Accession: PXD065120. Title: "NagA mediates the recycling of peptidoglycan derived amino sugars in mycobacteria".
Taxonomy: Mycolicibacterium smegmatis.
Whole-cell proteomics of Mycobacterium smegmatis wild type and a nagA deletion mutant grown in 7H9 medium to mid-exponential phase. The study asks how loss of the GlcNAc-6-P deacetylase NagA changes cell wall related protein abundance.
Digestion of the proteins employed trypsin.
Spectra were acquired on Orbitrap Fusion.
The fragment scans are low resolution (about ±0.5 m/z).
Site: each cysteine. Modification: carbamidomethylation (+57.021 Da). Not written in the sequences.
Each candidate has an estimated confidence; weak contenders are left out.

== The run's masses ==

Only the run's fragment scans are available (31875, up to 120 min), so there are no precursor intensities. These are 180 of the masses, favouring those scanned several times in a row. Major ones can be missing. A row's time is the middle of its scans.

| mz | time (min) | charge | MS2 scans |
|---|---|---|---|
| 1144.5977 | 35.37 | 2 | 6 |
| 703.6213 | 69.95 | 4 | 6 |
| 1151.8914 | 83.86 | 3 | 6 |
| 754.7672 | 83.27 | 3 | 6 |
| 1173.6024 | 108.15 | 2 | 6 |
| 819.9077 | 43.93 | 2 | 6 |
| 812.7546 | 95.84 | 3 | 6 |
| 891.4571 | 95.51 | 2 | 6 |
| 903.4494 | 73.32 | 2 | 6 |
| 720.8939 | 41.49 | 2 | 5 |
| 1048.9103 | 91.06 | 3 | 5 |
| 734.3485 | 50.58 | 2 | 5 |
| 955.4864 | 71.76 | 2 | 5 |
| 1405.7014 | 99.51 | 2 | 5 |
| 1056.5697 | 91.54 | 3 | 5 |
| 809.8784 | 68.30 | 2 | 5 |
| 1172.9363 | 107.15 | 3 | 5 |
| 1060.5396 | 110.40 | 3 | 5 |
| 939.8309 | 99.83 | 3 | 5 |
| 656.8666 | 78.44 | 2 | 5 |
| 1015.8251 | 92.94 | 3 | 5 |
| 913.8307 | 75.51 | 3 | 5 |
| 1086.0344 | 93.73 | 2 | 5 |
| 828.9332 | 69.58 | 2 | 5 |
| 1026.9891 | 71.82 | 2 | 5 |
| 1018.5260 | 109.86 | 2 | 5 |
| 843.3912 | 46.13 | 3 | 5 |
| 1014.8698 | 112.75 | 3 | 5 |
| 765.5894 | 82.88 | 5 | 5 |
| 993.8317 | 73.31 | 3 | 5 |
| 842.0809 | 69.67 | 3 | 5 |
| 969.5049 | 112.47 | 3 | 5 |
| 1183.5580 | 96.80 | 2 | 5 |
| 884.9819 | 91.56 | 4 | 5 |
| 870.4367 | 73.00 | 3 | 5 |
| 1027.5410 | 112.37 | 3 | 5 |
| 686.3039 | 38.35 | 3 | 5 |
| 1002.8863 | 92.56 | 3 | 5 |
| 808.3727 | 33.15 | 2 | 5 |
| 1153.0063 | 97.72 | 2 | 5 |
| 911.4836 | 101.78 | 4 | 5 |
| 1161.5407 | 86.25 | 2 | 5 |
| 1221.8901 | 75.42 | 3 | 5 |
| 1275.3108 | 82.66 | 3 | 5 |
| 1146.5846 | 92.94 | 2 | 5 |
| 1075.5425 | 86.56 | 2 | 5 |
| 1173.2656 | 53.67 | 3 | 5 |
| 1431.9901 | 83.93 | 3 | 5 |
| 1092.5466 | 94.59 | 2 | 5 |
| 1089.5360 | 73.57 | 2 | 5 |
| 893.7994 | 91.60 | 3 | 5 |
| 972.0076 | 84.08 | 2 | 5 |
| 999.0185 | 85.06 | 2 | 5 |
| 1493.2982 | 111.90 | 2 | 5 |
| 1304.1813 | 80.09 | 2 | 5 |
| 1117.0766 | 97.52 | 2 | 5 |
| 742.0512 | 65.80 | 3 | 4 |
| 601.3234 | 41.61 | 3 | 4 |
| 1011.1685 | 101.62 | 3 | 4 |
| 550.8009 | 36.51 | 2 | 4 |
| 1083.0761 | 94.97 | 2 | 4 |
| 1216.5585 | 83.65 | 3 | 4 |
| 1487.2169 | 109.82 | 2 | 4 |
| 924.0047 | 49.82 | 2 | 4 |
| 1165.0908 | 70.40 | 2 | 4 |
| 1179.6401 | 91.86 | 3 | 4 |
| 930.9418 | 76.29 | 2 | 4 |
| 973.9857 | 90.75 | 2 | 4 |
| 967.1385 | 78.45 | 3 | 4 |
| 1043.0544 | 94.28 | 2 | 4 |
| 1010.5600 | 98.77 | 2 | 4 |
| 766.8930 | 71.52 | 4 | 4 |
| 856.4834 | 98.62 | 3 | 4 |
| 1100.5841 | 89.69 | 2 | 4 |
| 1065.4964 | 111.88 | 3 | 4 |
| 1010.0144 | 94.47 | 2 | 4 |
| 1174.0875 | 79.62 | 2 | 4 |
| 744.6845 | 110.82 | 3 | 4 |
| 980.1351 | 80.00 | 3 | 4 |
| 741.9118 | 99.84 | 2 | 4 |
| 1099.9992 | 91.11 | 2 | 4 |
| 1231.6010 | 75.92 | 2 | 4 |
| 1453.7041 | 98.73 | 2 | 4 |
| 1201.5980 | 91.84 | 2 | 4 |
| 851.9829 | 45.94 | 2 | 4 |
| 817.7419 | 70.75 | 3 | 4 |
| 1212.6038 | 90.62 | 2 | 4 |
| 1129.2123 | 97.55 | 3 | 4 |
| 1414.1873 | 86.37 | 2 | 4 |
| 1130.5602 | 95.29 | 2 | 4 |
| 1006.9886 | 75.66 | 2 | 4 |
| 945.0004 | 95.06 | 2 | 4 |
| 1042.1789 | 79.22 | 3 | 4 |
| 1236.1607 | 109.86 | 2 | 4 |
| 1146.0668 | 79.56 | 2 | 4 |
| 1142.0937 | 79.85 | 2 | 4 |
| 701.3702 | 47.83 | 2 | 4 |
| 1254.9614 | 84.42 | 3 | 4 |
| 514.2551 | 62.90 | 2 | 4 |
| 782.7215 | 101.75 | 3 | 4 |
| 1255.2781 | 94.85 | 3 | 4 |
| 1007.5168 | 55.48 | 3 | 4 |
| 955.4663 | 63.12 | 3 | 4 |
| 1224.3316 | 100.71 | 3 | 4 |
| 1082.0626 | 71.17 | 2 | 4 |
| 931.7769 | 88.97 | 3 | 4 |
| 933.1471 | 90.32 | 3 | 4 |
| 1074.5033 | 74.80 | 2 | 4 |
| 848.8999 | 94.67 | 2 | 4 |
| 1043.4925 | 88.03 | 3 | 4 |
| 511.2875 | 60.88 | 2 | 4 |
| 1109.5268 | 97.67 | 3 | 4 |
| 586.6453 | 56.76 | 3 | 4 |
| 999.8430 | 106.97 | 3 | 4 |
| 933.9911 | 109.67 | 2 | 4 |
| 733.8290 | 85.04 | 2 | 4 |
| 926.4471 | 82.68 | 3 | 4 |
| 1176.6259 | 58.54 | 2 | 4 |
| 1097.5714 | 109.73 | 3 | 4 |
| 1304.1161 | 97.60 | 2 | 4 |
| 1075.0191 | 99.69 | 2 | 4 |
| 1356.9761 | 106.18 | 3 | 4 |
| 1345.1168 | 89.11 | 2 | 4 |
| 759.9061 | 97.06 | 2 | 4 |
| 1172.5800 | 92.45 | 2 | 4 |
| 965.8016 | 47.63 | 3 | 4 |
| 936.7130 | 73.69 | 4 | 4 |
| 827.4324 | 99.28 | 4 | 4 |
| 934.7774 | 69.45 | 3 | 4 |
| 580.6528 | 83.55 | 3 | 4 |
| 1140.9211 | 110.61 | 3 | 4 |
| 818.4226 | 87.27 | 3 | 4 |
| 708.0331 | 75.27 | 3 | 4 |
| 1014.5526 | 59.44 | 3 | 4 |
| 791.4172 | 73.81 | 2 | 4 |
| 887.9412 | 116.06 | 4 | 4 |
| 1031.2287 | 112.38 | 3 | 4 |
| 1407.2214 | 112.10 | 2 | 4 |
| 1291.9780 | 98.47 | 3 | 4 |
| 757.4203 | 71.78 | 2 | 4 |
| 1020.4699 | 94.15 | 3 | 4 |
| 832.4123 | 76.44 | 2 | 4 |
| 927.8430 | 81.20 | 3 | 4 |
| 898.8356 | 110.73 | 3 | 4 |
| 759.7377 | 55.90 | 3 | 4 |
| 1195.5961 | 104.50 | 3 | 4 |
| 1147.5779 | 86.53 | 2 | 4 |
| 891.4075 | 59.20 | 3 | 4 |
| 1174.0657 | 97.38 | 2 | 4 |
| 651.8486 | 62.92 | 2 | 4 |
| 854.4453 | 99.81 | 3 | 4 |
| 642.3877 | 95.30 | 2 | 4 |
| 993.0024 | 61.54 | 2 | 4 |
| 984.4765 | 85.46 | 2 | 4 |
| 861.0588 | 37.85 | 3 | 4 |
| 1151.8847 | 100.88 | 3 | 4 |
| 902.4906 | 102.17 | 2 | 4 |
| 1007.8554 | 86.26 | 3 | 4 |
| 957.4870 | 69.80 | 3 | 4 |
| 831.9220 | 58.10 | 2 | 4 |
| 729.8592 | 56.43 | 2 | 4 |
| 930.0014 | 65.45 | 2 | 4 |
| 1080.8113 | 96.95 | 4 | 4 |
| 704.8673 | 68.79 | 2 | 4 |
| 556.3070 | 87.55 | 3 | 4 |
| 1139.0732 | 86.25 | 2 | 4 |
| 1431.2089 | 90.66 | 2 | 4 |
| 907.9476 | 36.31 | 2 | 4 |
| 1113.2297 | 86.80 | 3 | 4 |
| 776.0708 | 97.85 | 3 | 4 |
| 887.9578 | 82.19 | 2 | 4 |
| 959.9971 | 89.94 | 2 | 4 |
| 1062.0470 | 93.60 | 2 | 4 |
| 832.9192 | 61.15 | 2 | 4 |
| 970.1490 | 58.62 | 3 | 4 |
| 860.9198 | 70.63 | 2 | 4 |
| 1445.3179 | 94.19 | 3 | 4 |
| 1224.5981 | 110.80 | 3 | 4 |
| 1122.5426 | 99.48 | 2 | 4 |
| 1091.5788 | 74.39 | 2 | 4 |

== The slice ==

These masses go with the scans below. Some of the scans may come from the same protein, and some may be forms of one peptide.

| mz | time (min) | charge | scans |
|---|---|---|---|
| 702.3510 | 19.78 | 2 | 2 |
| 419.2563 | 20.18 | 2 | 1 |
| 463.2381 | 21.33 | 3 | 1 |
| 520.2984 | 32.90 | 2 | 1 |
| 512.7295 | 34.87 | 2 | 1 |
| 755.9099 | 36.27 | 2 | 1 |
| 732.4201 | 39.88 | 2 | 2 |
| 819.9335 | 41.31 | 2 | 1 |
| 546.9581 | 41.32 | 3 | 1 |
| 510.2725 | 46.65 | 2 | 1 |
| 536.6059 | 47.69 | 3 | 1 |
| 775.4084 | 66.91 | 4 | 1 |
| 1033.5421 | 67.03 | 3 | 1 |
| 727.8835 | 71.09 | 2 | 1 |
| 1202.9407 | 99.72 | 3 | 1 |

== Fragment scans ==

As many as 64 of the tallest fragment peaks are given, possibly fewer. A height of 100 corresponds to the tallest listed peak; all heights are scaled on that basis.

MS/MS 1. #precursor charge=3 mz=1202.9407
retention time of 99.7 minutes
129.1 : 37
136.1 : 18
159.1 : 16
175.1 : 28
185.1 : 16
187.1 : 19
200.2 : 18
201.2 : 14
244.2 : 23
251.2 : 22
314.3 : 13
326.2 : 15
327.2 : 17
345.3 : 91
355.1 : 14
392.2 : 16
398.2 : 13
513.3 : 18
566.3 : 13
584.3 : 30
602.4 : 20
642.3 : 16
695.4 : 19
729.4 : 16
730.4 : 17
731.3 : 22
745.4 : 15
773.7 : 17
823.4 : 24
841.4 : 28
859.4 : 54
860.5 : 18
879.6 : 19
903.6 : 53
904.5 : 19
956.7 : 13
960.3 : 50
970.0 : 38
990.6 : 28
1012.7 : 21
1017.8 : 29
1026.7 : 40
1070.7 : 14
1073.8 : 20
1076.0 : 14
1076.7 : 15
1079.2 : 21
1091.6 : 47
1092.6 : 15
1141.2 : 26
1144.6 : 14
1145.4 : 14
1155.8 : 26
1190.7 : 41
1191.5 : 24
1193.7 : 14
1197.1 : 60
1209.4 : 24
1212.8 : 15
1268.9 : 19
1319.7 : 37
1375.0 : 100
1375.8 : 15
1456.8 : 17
Call: GEGEGTAKEPDLIYIDLHLVHEVTSPQAFDGLR (confident)
Source protein: 3-isopropylmalate dehydratase large subunit (leuC, A0QUY9)
Fragment annotation: 136.1 immonium Y, 159.1 a2+, 175.1 y1+, 187.1 b2+, 244.2 b3+, 345.3 y3+, 355.1 b4-H2O+, 513.3 b6-H2O+, 584.3 b7-H2O+, 602.4 b7+, 730.4 b8+, 841.4 b9-H2O+, 859.4 b9+, 860.5 b9+ isotope, 903.6 y8+ or y16++, 960.3 y17++, 970.0 b18++, 990.6 y9+, 1017.8 y18++ or b19-H2O++, 1026.7 b19++, 1076.0 b20++, 1079.2 y29+++, 1091.6 y10+, 1092.6 y10+ isotope, 1141.2 y31+++, 1144.6 b21++, 1155.8 y20++, 1190.7 y11+, 1191.5 y11+ isotope, 1197.1 prec-H2O+++, 1209.4 b22++, 1268.9 y22++, 1319.7 y12+, 1375.0 y24++, 1456.8 y13+

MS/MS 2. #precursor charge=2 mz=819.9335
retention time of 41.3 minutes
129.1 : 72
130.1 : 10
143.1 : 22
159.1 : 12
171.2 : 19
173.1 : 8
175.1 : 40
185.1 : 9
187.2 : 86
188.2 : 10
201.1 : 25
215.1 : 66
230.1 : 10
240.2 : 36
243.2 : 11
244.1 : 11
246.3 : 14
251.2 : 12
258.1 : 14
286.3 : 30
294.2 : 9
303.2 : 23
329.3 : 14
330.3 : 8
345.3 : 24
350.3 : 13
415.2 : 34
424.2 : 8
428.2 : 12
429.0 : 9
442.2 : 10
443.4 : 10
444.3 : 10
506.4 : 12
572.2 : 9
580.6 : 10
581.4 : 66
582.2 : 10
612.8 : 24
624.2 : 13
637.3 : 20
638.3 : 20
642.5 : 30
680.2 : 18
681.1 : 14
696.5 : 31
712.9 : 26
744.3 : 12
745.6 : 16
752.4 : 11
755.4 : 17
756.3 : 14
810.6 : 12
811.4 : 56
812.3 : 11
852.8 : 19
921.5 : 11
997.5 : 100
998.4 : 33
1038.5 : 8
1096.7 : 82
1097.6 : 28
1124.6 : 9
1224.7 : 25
Call: TLAEKVWDDHVVAR (confident)
Source protein: 3-isopropylmalate dehydratase large subunit (leuC, A0QUY9)
Fragment annotation: 159.1 immonium W, 175.1 y1+, 187.2 a2+, 215.1 b2+, 246.3 y2+, 286.3 b3+, 345.3 y3+, 415.2 b4+, 444.3 y4+, 581.4 y5+, 582.2 y5+ isotope, 612.8 y10++, 642.5 b6+, 696.5 y6+, 811.4 y7+, 812.3 y7+ isotope, 997.5 y8+, 998.4 y8+ isotope, 1096.7 y9+, 1097.6 y9+ isotope, 1224.7 y10+

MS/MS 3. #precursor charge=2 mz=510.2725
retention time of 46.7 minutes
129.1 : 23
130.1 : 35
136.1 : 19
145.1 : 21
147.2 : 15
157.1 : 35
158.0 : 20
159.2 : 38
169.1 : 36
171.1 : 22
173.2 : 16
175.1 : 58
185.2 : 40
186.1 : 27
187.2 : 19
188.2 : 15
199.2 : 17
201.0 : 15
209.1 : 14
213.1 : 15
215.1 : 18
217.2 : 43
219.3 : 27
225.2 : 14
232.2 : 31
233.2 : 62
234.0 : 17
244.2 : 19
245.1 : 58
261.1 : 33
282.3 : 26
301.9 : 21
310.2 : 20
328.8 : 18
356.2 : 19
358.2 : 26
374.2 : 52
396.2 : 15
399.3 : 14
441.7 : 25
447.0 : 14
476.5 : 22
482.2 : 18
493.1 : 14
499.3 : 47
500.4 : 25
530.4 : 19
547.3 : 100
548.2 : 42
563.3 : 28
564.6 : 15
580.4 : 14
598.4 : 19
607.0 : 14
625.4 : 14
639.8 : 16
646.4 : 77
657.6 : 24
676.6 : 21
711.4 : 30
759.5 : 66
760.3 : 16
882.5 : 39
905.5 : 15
Call: M[+15.9949]LIVPGSMR (confident)
Source protein: 3-isopropylmalate dehydratase large subunit (leuC, A0QUY9)
Fragment annotation: 157.1 y1-H2O+, 175.1 y1+, 233.2 a2+, 261.1 b2+, 356.2 b3-H2O+, 374.2 b3+, 547.3 y5+, 548.2 y5+ isotope, 646.4 y6+, 759.5 y7+, 760.3 y7+ isotope

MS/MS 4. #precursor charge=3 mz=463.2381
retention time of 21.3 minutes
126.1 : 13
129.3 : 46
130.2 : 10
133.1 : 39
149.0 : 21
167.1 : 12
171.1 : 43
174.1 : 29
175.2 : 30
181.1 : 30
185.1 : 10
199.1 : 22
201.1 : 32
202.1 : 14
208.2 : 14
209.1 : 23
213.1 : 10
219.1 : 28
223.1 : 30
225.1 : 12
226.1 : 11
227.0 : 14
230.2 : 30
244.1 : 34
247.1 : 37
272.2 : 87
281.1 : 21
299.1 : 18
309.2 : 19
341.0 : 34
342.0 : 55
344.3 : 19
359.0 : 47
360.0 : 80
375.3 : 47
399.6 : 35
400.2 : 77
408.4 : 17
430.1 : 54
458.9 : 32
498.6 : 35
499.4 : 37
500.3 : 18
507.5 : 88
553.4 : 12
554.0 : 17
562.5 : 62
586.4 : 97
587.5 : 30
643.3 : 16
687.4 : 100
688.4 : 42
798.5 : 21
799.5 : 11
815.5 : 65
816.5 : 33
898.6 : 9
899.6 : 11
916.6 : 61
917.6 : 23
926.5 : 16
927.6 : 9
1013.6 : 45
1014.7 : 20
Call: MDQPTQTSVKPR (confident)
Source protein: 3-isopropylmalate dehydratase large subunit (leuC, A0QUY9)
Fragment annotation: 175.2 y1+, 219.1 a2+, 247.1 b2+, 272.2 y2+, 344.3 y6++, 400.2 y3+, 408.4 y7++, 458.9 y8++, 499.4 y4+, 507.5 y9++, 586.4 y5+, 587.5 y5+ isotope, 687.4 y6+, 688.4 y6+ isotope, 815.5 y7+, 816.5 y7+ isotope, 916.6 y8+, 917.6 y8+ isotope, 1013.6 y9+, 1014.7 y9+ isotope

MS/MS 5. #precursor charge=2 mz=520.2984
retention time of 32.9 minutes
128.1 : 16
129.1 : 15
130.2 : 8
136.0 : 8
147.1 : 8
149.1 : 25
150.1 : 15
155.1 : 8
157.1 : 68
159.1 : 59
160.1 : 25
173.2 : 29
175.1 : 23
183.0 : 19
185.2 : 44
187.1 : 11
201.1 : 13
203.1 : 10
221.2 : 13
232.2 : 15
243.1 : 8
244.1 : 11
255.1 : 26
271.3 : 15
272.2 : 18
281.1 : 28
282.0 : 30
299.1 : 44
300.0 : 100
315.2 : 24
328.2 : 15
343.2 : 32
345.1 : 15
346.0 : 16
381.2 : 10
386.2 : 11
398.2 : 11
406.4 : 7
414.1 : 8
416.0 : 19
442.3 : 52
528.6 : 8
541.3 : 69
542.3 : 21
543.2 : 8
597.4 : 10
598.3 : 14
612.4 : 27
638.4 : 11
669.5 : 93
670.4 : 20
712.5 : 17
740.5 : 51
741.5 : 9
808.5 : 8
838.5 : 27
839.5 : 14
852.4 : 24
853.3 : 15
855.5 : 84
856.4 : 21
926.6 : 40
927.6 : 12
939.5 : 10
Call: LADAGAVVAPR (confident)
Source protein: asparaginase (ansA, I7FDG6)
Fragment annotation: 157.1 a2+ or y1-H2O+, 175.1 y1+, 185.2 b2+, 255.1 y2-NH3+, 271.3 y5++, 272.2 y2+ or a3+, 300.0 b3+, 343.2 y3+, 442.3 y4+, 541.3 y5+, 542.3 y5+ isotope, 598.3 b7+, 612.4 y6+, 669.5 y7+, 670.4 y7+ isotope, 740.5 y8+, 741.5 y8+ isotope, 838.5 y9-NH3+, 839.5 y9-NH3+ isotope, 855.5 y9+, 856.4 y9+ isotope, 926.6 y10+, 927.6 y10+ isotope

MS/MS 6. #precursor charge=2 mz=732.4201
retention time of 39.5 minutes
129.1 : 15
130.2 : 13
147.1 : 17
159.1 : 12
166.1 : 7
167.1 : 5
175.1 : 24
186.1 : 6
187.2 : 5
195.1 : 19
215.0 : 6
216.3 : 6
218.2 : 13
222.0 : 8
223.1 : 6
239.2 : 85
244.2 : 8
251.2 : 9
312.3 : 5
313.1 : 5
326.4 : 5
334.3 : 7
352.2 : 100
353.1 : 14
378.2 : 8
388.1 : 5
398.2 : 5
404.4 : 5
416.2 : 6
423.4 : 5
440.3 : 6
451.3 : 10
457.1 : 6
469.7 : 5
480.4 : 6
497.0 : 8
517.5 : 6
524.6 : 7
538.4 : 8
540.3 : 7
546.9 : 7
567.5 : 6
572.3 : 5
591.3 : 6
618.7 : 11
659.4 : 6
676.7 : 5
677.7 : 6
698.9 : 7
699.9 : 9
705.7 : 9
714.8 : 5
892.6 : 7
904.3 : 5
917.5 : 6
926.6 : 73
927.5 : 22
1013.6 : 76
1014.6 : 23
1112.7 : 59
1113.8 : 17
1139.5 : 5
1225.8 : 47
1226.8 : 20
Call: THLVSPAVAAATAVR (confident)
Source protein: 3-isopropylmalate dehydratase large subunit (leuC, A0QUY9)
Fragment annotation: 175.1 y1+, 239.2 b2+, 334.3 b3-H2O+, 352.2 b3+, 353.1 b3+ isotope, 423.4 a4+, 451.3 b4+, 538.4 b5+, 659.4 y7+, 926.6 y10+, 927.5 y10+ isotope, 1013.6 y11+, 1014.6 y11+ isotope, 1112.7 y12+, 1113.8 y12+ isotope, 1225.8 y13+, 1226.8 y13+ isotope

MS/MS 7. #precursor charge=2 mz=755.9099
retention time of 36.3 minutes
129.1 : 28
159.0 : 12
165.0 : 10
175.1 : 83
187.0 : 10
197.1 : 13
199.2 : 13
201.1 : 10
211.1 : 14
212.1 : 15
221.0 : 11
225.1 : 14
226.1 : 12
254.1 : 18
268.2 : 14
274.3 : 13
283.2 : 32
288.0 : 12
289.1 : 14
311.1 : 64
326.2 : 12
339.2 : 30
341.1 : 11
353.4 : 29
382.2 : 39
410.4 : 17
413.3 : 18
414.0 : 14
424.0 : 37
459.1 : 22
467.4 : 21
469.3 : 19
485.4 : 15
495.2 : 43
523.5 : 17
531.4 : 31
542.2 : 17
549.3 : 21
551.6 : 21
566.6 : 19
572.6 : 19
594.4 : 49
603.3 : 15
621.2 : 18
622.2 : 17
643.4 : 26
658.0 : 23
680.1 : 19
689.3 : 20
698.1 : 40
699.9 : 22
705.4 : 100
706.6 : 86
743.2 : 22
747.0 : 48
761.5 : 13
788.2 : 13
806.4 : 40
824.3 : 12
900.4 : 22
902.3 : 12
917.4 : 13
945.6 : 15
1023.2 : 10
Call: VPGGVIAPDYGPGRR (confident)
Source protein: asparaginase (ansA, I7FDG6)
Fragment annotation: 175.1 y1+, 197.1 b2+, 254.1 b3+, 283.2 a4+, 311.1 b4+, 382.2 a5+, 485.4 y4+, 495.2 y9++, 594.4 b7+, 658.0 y13++, 705.4 y6+, 747.0 prec-H2O++, 806.4 b9+, 917.4 y8+

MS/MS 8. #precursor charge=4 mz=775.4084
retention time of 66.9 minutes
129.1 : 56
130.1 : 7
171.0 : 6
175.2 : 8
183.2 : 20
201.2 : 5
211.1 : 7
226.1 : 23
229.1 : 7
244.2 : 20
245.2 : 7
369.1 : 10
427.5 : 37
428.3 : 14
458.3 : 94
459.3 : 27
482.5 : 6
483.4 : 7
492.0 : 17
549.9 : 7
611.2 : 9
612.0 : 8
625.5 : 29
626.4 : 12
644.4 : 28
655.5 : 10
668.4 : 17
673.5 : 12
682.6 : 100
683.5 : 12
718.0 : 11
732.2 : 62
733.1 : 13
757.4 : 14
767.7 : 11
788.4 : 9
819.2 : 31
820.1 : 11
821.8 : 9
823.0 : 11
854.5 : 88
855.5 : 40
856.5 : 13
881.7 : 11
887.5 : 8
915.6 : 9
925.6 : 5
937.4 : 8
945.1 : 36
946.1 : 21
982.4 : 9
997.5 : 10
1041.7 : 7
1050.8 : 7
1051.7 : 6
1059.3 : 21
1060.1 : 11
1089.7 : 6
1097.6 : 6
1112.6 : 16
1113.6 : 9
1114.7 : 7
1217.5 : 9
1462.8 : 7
Call: RPDLTIATEDHNVPTIDIDKPIADPVSR (confident)
Source protein: 3-isopropylmalate dehydratase large subunit (leuC, A0QUY9)
Fragment annotation: 129.1 a1+, 175.2 y1+, 226.1 a2+, 244.2 y2-H2O+, 369.1 b3+, 458.3 y4+, 459.3 y4+ isotope, 482.5 b4+, 492.0 y9++, 625.5 b11++, 644.4 y6+, 668.4 b18+++ or a6+, 682.6 b12++, 732.2 b13++, 757.4 y7+, 819.2 y15++, 854.5 y8+, 855.5 y8+ isotope, 887.5 b16++, 925.6 y17++, 945.1 b17++, 997.5 b9+, 1059.3 b19++, 1097.6 y10+, 1112.6 b10+, 1113.6 b10+ isotope

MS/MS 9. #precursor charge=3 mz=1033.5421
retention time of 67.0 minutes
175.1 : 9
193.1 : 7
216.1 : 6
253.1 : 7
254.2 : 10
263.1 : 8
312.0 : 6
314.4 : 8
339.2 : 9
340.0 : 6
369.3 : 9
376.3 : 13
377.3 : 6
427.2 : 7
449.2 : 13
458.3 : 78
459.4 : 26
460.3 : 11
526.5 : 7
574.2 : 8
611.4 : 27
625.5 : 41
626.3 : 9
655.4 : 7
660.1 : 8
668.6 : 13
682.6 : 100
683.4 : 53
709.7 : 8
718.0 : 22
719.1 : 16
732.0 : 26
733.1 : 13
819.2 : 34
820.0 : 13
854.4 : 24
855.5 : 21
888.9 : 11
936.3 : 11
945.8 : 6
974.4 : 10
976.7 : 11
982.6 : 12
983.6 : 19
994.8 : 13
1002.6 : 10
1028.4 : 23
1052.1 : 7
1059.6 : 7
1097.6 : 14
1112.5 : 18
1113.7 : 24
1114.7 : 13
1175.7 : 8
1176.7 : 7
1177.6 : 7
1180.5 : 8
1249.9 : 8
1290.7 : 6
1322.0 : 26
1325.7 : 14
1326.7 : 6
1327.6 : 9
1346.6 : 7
The same neutral mass as scan 8, at another charge and at about the same time. Shared peaks include scan 8's b11++, b12++, b13++, y1+, y4+, y8+, y10+ and y15++.
Call: RPDLTIATEDHNVPTIDIDKPIADPVSR (fairly confident)
Source protein: 3-isopropylmalate dehydratase large subunit (leuC, A0QUY9)
Fragment annotation: 175.1 y1+, 254.2 b2+, 458.3 y4+, 459.4 y4+ isotope, 625.5 b11++, 682.6 b12++, 732.0 b13++, 819.2 y15++, 854.4 y8+, 982.6 y9+, 1097.6 y10+, 1112.5 b10+, 1325.7 y12+, 1326.7 y12+ isotope, 1346.6 b12-NH3+

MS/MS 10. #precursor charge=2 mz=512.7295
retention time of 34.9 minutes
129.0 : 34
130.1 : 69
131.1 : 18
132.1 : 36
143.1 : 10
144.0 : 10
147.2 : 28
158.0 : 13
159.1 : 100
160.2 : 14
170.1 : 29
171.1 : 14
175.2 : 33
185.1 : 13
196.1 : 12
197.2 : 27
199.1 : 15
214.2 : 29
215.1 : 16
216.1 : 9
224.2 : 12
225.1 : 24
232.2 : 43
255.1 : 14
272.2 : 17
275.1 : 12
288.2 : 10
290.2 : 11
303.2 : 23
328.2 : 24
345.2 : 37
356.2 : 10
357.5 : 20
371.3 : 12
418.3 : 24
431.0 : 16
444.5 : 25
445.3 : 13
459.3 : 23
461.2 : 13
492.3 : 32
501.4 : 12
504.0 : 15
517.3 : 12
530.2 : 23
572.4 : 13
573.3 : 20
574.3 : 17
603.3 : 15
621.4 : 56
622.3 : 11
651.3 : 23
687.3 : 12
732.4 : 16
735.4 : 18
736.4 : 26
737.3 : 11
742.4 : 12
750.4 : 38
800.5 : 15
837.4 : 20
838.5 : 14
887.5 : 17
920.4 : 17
Call: NCEEFGIR (confident)
Source protein: 3-isopropylmalate dehydratase large subunit (leuC, A0QUY9)
Fragment annotation: 175.2 y1+, 275.1 b2+, 288.2 y2+, 328.2 y3-NH3+, 345.2 y3+, 492.3 y4+, 504.0 prec-H2O++, 603.3 y5-H2O+, 621.4 y5+, 622.3 y5+ isotope, 732.4 y6-H2O+, 750.4 y6+

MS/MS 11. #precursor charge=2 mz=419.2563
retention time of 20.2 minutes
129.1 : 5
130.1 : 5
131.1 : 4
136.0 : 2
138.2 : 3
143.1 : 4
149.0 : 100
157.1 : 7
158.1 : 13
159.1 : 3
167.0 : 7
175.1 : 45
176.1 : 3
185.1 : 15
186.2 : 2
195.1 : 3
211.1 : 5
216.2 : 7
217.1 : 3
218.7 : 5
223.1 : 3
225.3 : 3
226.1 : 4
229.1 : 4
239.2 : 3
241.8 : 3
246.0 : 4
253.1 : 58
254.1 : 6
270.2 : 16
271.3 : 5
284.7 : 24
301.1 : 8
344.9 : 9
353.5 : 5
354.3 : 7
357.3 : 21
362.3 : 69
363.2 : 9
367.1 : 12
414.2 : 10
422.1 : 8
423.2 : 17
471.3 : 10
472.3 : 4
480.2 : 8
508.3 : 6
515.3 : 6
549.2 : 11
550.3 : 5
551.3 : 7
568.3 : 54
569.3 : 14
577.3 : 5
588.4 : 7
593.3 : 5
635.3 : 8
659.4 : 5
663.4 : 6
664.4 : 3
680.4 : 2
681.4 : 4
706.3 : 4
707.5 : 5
Call: LRPPQAR (confident)
Source protein: asparaginase (ansA, I7FDG6)
Fragment annotation: 157.1 y1-H2O+, 158.1 y1-NH3+, 175.1 y1+, 229.1 y2-NH3+, 246.0 y2+, 253.1 b2-NH3+, 270.2 b2+, 284.7 y5++, 357.3 y3-NH3+, 367.1 b3+, 471.3 y4+, 568.3 y5+, 569.3 y5+ isotope, 663.4 b6+, 664.4 b6+ isotope

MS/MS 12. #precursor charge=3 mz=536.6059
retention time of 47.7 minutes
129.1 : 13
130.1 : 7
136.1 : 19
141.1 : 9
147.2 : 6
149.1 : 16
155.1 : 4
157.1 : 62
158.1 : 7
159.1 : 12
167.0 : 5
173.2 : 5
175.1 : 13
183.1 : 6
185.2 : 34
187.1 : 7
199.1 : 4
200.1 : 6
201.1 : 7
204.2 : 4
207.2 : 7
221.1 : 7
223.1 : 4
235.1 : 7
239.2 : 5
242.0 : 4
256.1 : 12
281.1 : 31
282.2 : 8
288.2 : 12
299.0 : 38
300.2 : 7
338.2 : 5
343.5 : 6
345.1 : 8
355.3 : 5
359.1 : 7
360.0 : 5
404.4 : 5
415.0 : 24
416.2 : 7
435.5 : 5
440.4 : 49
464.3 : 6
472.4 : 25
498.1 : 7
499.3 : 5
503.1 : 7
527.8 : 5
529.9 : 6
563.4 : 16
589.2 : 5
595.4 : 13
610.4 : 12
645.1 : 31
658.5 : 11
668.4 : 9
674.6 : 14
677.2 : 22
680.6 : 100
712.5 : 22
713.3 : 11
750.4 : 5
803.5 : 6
Call: ALAYMDLRPGTPM[+15.9949]R (fairly confident)
Source protein: 3-isopropylmalate dehydratase large subunit (leuC, A0QUY9)
Fragment annotation: 136.1 immonium Y, 157.1 a2+ or y1-H2O+, 175.1 y1+, 185.2 b2+, 256.1 b3+, 472.4 y8++, 529.9 y9++, 595.4 y10++ or b11++, 674.6 y6+, 677.2 y11++, 712.5 y12++

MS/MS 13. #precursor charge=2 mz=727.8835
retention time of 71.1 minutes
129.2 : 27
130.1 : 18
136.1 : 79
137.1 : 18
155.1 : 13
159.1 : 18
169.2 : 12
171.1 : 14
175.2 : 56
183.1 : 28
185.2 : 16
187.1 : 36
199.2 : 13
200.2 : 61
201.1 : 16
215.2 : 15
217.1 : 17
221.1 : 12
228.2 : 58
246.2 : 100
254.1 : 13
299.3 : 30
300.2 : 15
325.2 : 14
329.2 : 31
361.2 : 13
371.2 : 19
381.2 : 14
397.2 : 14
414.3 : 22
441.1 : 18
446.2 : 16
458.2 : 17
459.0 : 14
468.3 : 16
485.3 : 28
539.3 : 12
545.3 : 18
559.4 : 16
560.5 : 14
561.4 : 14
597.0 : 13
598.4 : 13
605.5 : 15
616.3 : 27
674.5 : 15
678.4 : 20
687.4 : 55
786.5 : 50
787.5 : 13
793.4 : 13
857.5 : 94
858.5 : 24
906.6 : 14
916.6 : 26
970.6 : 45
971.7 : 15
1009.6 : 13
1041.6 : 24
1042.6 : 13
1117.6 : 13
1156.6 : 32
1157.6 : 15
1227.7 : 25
Call: NLADAIAVAASPDAR (confident)
Source protein: asparaginase (ansA, I7FDG6)
Fragment annotation: 175.2 y1+, 200.2 a2+, 228.2 b2+, 246.2 y2+, 299.3 b3+, 361.2 y3+, 397.2 b4-NH3+, 414.3 b4+, 458.2 y4+, 468.3 b5-NH3+, 485.3 b5+, 545.3 y5+, 598.4 b6+, 616.3 y6+, 687.4 y7+, 786.5 y8+, 787.5 y8+ isotope, 857.5 y9+, 858.5 y9+ isotope, 970.6 y10+, 971.7 y10+ isotope, 1041.6 y11+, 1042.6 y11+ isotope, 1156.6 y12+, 1157.6 y12+ isotope, 1227.7 y13+

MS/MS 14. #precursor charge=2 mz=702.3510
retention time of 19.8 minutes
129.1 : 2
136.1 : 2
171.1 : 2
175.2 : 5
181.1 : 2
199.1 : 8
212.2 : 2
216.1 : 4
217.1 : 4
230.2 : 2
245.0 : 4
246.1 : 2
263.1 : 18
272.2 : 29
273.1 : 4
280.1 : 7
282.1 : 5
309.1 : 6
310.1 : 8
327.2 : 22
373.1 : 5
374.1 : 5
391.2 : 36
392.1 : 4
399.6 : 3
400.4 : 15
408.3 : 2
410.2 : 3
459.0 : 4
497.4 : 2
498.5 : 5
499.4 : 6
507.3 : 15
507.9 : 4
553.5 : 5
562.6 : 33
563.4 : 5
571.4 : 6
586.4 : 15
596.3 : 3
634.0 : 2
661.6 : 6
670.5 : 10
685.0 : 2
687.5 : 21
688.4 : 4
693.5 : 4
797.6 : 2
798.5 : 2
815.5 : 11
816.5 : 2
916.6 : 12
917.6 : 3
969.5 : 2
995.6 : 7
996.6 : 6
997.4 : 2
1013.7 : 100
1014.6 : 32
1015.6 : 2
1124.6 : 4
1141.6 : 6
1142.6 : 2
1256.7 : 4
Relative to scan 4, the neutral mass is about 15.99 Da heavier. Shared peaks include that scan's y4+, y5+, y6+, y7+, y8+, y8++, y9+ and y9++. Shifted by that mass: scan 4's b2+ to 263.1.
Call: M[+15.9949]DQPTQTSVKPR (confident)
Source protein: 3-isopropylmalate dehydratase large subunit (leuC, A0QUY9)
Fragment annotation: 175.2 y1+, 263.1 b2+, 272.2 y2+, 373.1 b3-H2O+, 374.1 b3-NH3+, 391.2 b3+, 392.1 b3+ isotope, 400.4 y3+, 459.0 y8++, 499.4 y4+, 507.3 y9++, 562.6 y10-H2O++, 586.4 y5+, 670.5 y6-NH3+, 687.5 y6+, 688.4 y6+ isotope, 693.5 prec-H2O++, 798.5 y7-NH3+, 815.5 y7+, 816.5 y7+ isotope, 916.6 y8+, 917.6 y8+ isotope, 995.6 y9-H2O+, 1013.7 y9+, 1014.6 y9+ isotope, 1124.6 y10-NH3+, 1141.6 y10+, 1142.6 y10+ isotope, 1256.7 y11+

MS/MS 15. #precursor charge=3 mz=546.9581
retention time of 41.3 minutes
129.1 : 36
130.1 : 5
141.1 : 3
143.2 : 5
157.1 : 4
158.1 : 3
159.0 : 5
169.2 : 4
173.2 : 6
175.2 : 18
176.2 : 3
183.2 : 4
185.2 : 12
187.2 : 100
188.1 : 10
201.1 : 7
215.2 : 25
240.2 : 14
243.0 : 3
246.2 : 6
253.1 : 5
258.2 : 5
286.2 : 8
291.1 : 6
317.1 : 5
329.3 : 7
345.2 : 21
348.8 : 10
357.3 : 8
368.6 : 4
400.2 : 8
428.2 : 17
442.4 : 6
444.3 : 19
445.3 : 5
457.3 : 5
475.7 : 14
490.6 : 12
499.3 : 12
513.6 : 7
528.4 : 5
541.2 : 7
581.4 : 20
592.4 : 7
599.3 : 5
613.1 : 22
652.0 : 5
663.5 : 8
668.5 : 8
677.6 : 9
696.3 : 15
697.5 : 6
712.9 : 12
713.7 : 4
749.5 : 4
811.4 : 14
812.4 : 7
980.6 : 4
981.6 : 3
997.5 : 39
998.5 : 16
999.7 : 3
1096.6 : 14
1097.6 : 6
Same neutral mass as scan 2, in a different charge state and at about the same time. The peaks in common include that scan's y3+, y4+, y5+, y6+, y7+, y8+, y9+ and y10++.
Call: TLAEKVWDDHVVAR (confident)
Source protein: 3-isopropylmalate dehydratase large subunit (leuC, A0QUY9)
Fragment annotation: 157.1 y1-H2O+, 173.2 y3++, 175.2 y1+, 187.2 a2+, 215.2 b2+, 246.2 y2+, 258.2 a3+, 286.2 b3+, 345.2 y3+, 348.8 y6++, 444.3 y4+, 445.3 y4+ isotope, 475.7 y12+++, 499.3 y8++, 581.4 y5+, 613.1 y10++, 668.5 y11-H2O++, 677.6 y11++, 696.3 y6+, 712.9 y12++, 811.4 y7+, 812.4 y7+ isotope, 997.5 y8+, 998.5 y8+ isotope, 1096.6 y9+, 1097.6 y9+ isotope

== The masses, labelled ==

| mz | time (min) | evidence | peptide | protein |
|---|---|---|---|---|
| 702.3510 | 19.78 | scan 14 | M[+15.9949]DQPTQTSVKPR | leuC |
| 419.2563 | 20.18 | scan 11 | LRPPQAR | ansA |
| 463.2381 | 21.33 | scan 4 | MDQPTQTSVKPR | leuC |
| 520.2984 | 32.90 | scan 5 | LADAGAVVAPR | ansA |
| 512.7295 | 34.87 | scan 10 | NCEEFGIR | leuC |
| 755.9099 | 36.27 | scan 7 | VPGGVIAPDYGPGRR | ansA |
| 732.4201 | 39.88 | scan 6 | THLVSPAVAAATAVR | leuC |
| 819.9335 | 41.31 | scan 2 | TLAEKVWDDHVVAR | leuC |
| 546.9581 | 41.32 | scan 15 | TLAEKVWDDHVVAR | leuC |
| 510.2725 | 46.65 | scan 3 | M[+15.9949]LIVPGSMR | leuC |
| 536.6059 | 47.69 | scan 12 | ALAYMDLRPGTPM[+15.9949]R | leuC |
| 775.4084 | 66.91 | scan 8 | RPDLTIATEDHNVPTIDIDKPIADPVSR | leuC |
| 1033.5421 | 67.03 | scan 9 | RPDLTIATEDHNVPTIDIDKPIADPVSR | leuC |
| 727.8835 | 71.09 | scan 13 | NLADAIAVAASPDAR | ansA |
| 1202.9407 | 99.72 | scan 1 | GEGEGTAKEPDLIYIDLHLVHEVTSPQAFDGLR | leuC |

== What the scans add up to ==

- Scans 1, 2, 3, 4, 6, 8, 9, 10, 12, 14 and 15: 8 peptides of 3-isopropylmalate dehydratase large subunit (leuC, A0QUY9). These scans cover residues 1-59, 67-94, 103-110, 336-349, 387-395 and 456-470 of its 484 residues.
- Scans 5, 7, 11 and 13: 4 peptides of asparaginase (ansA, I7FDG6). These scans cover residues 130-144 and 267-299 of its 320 residues.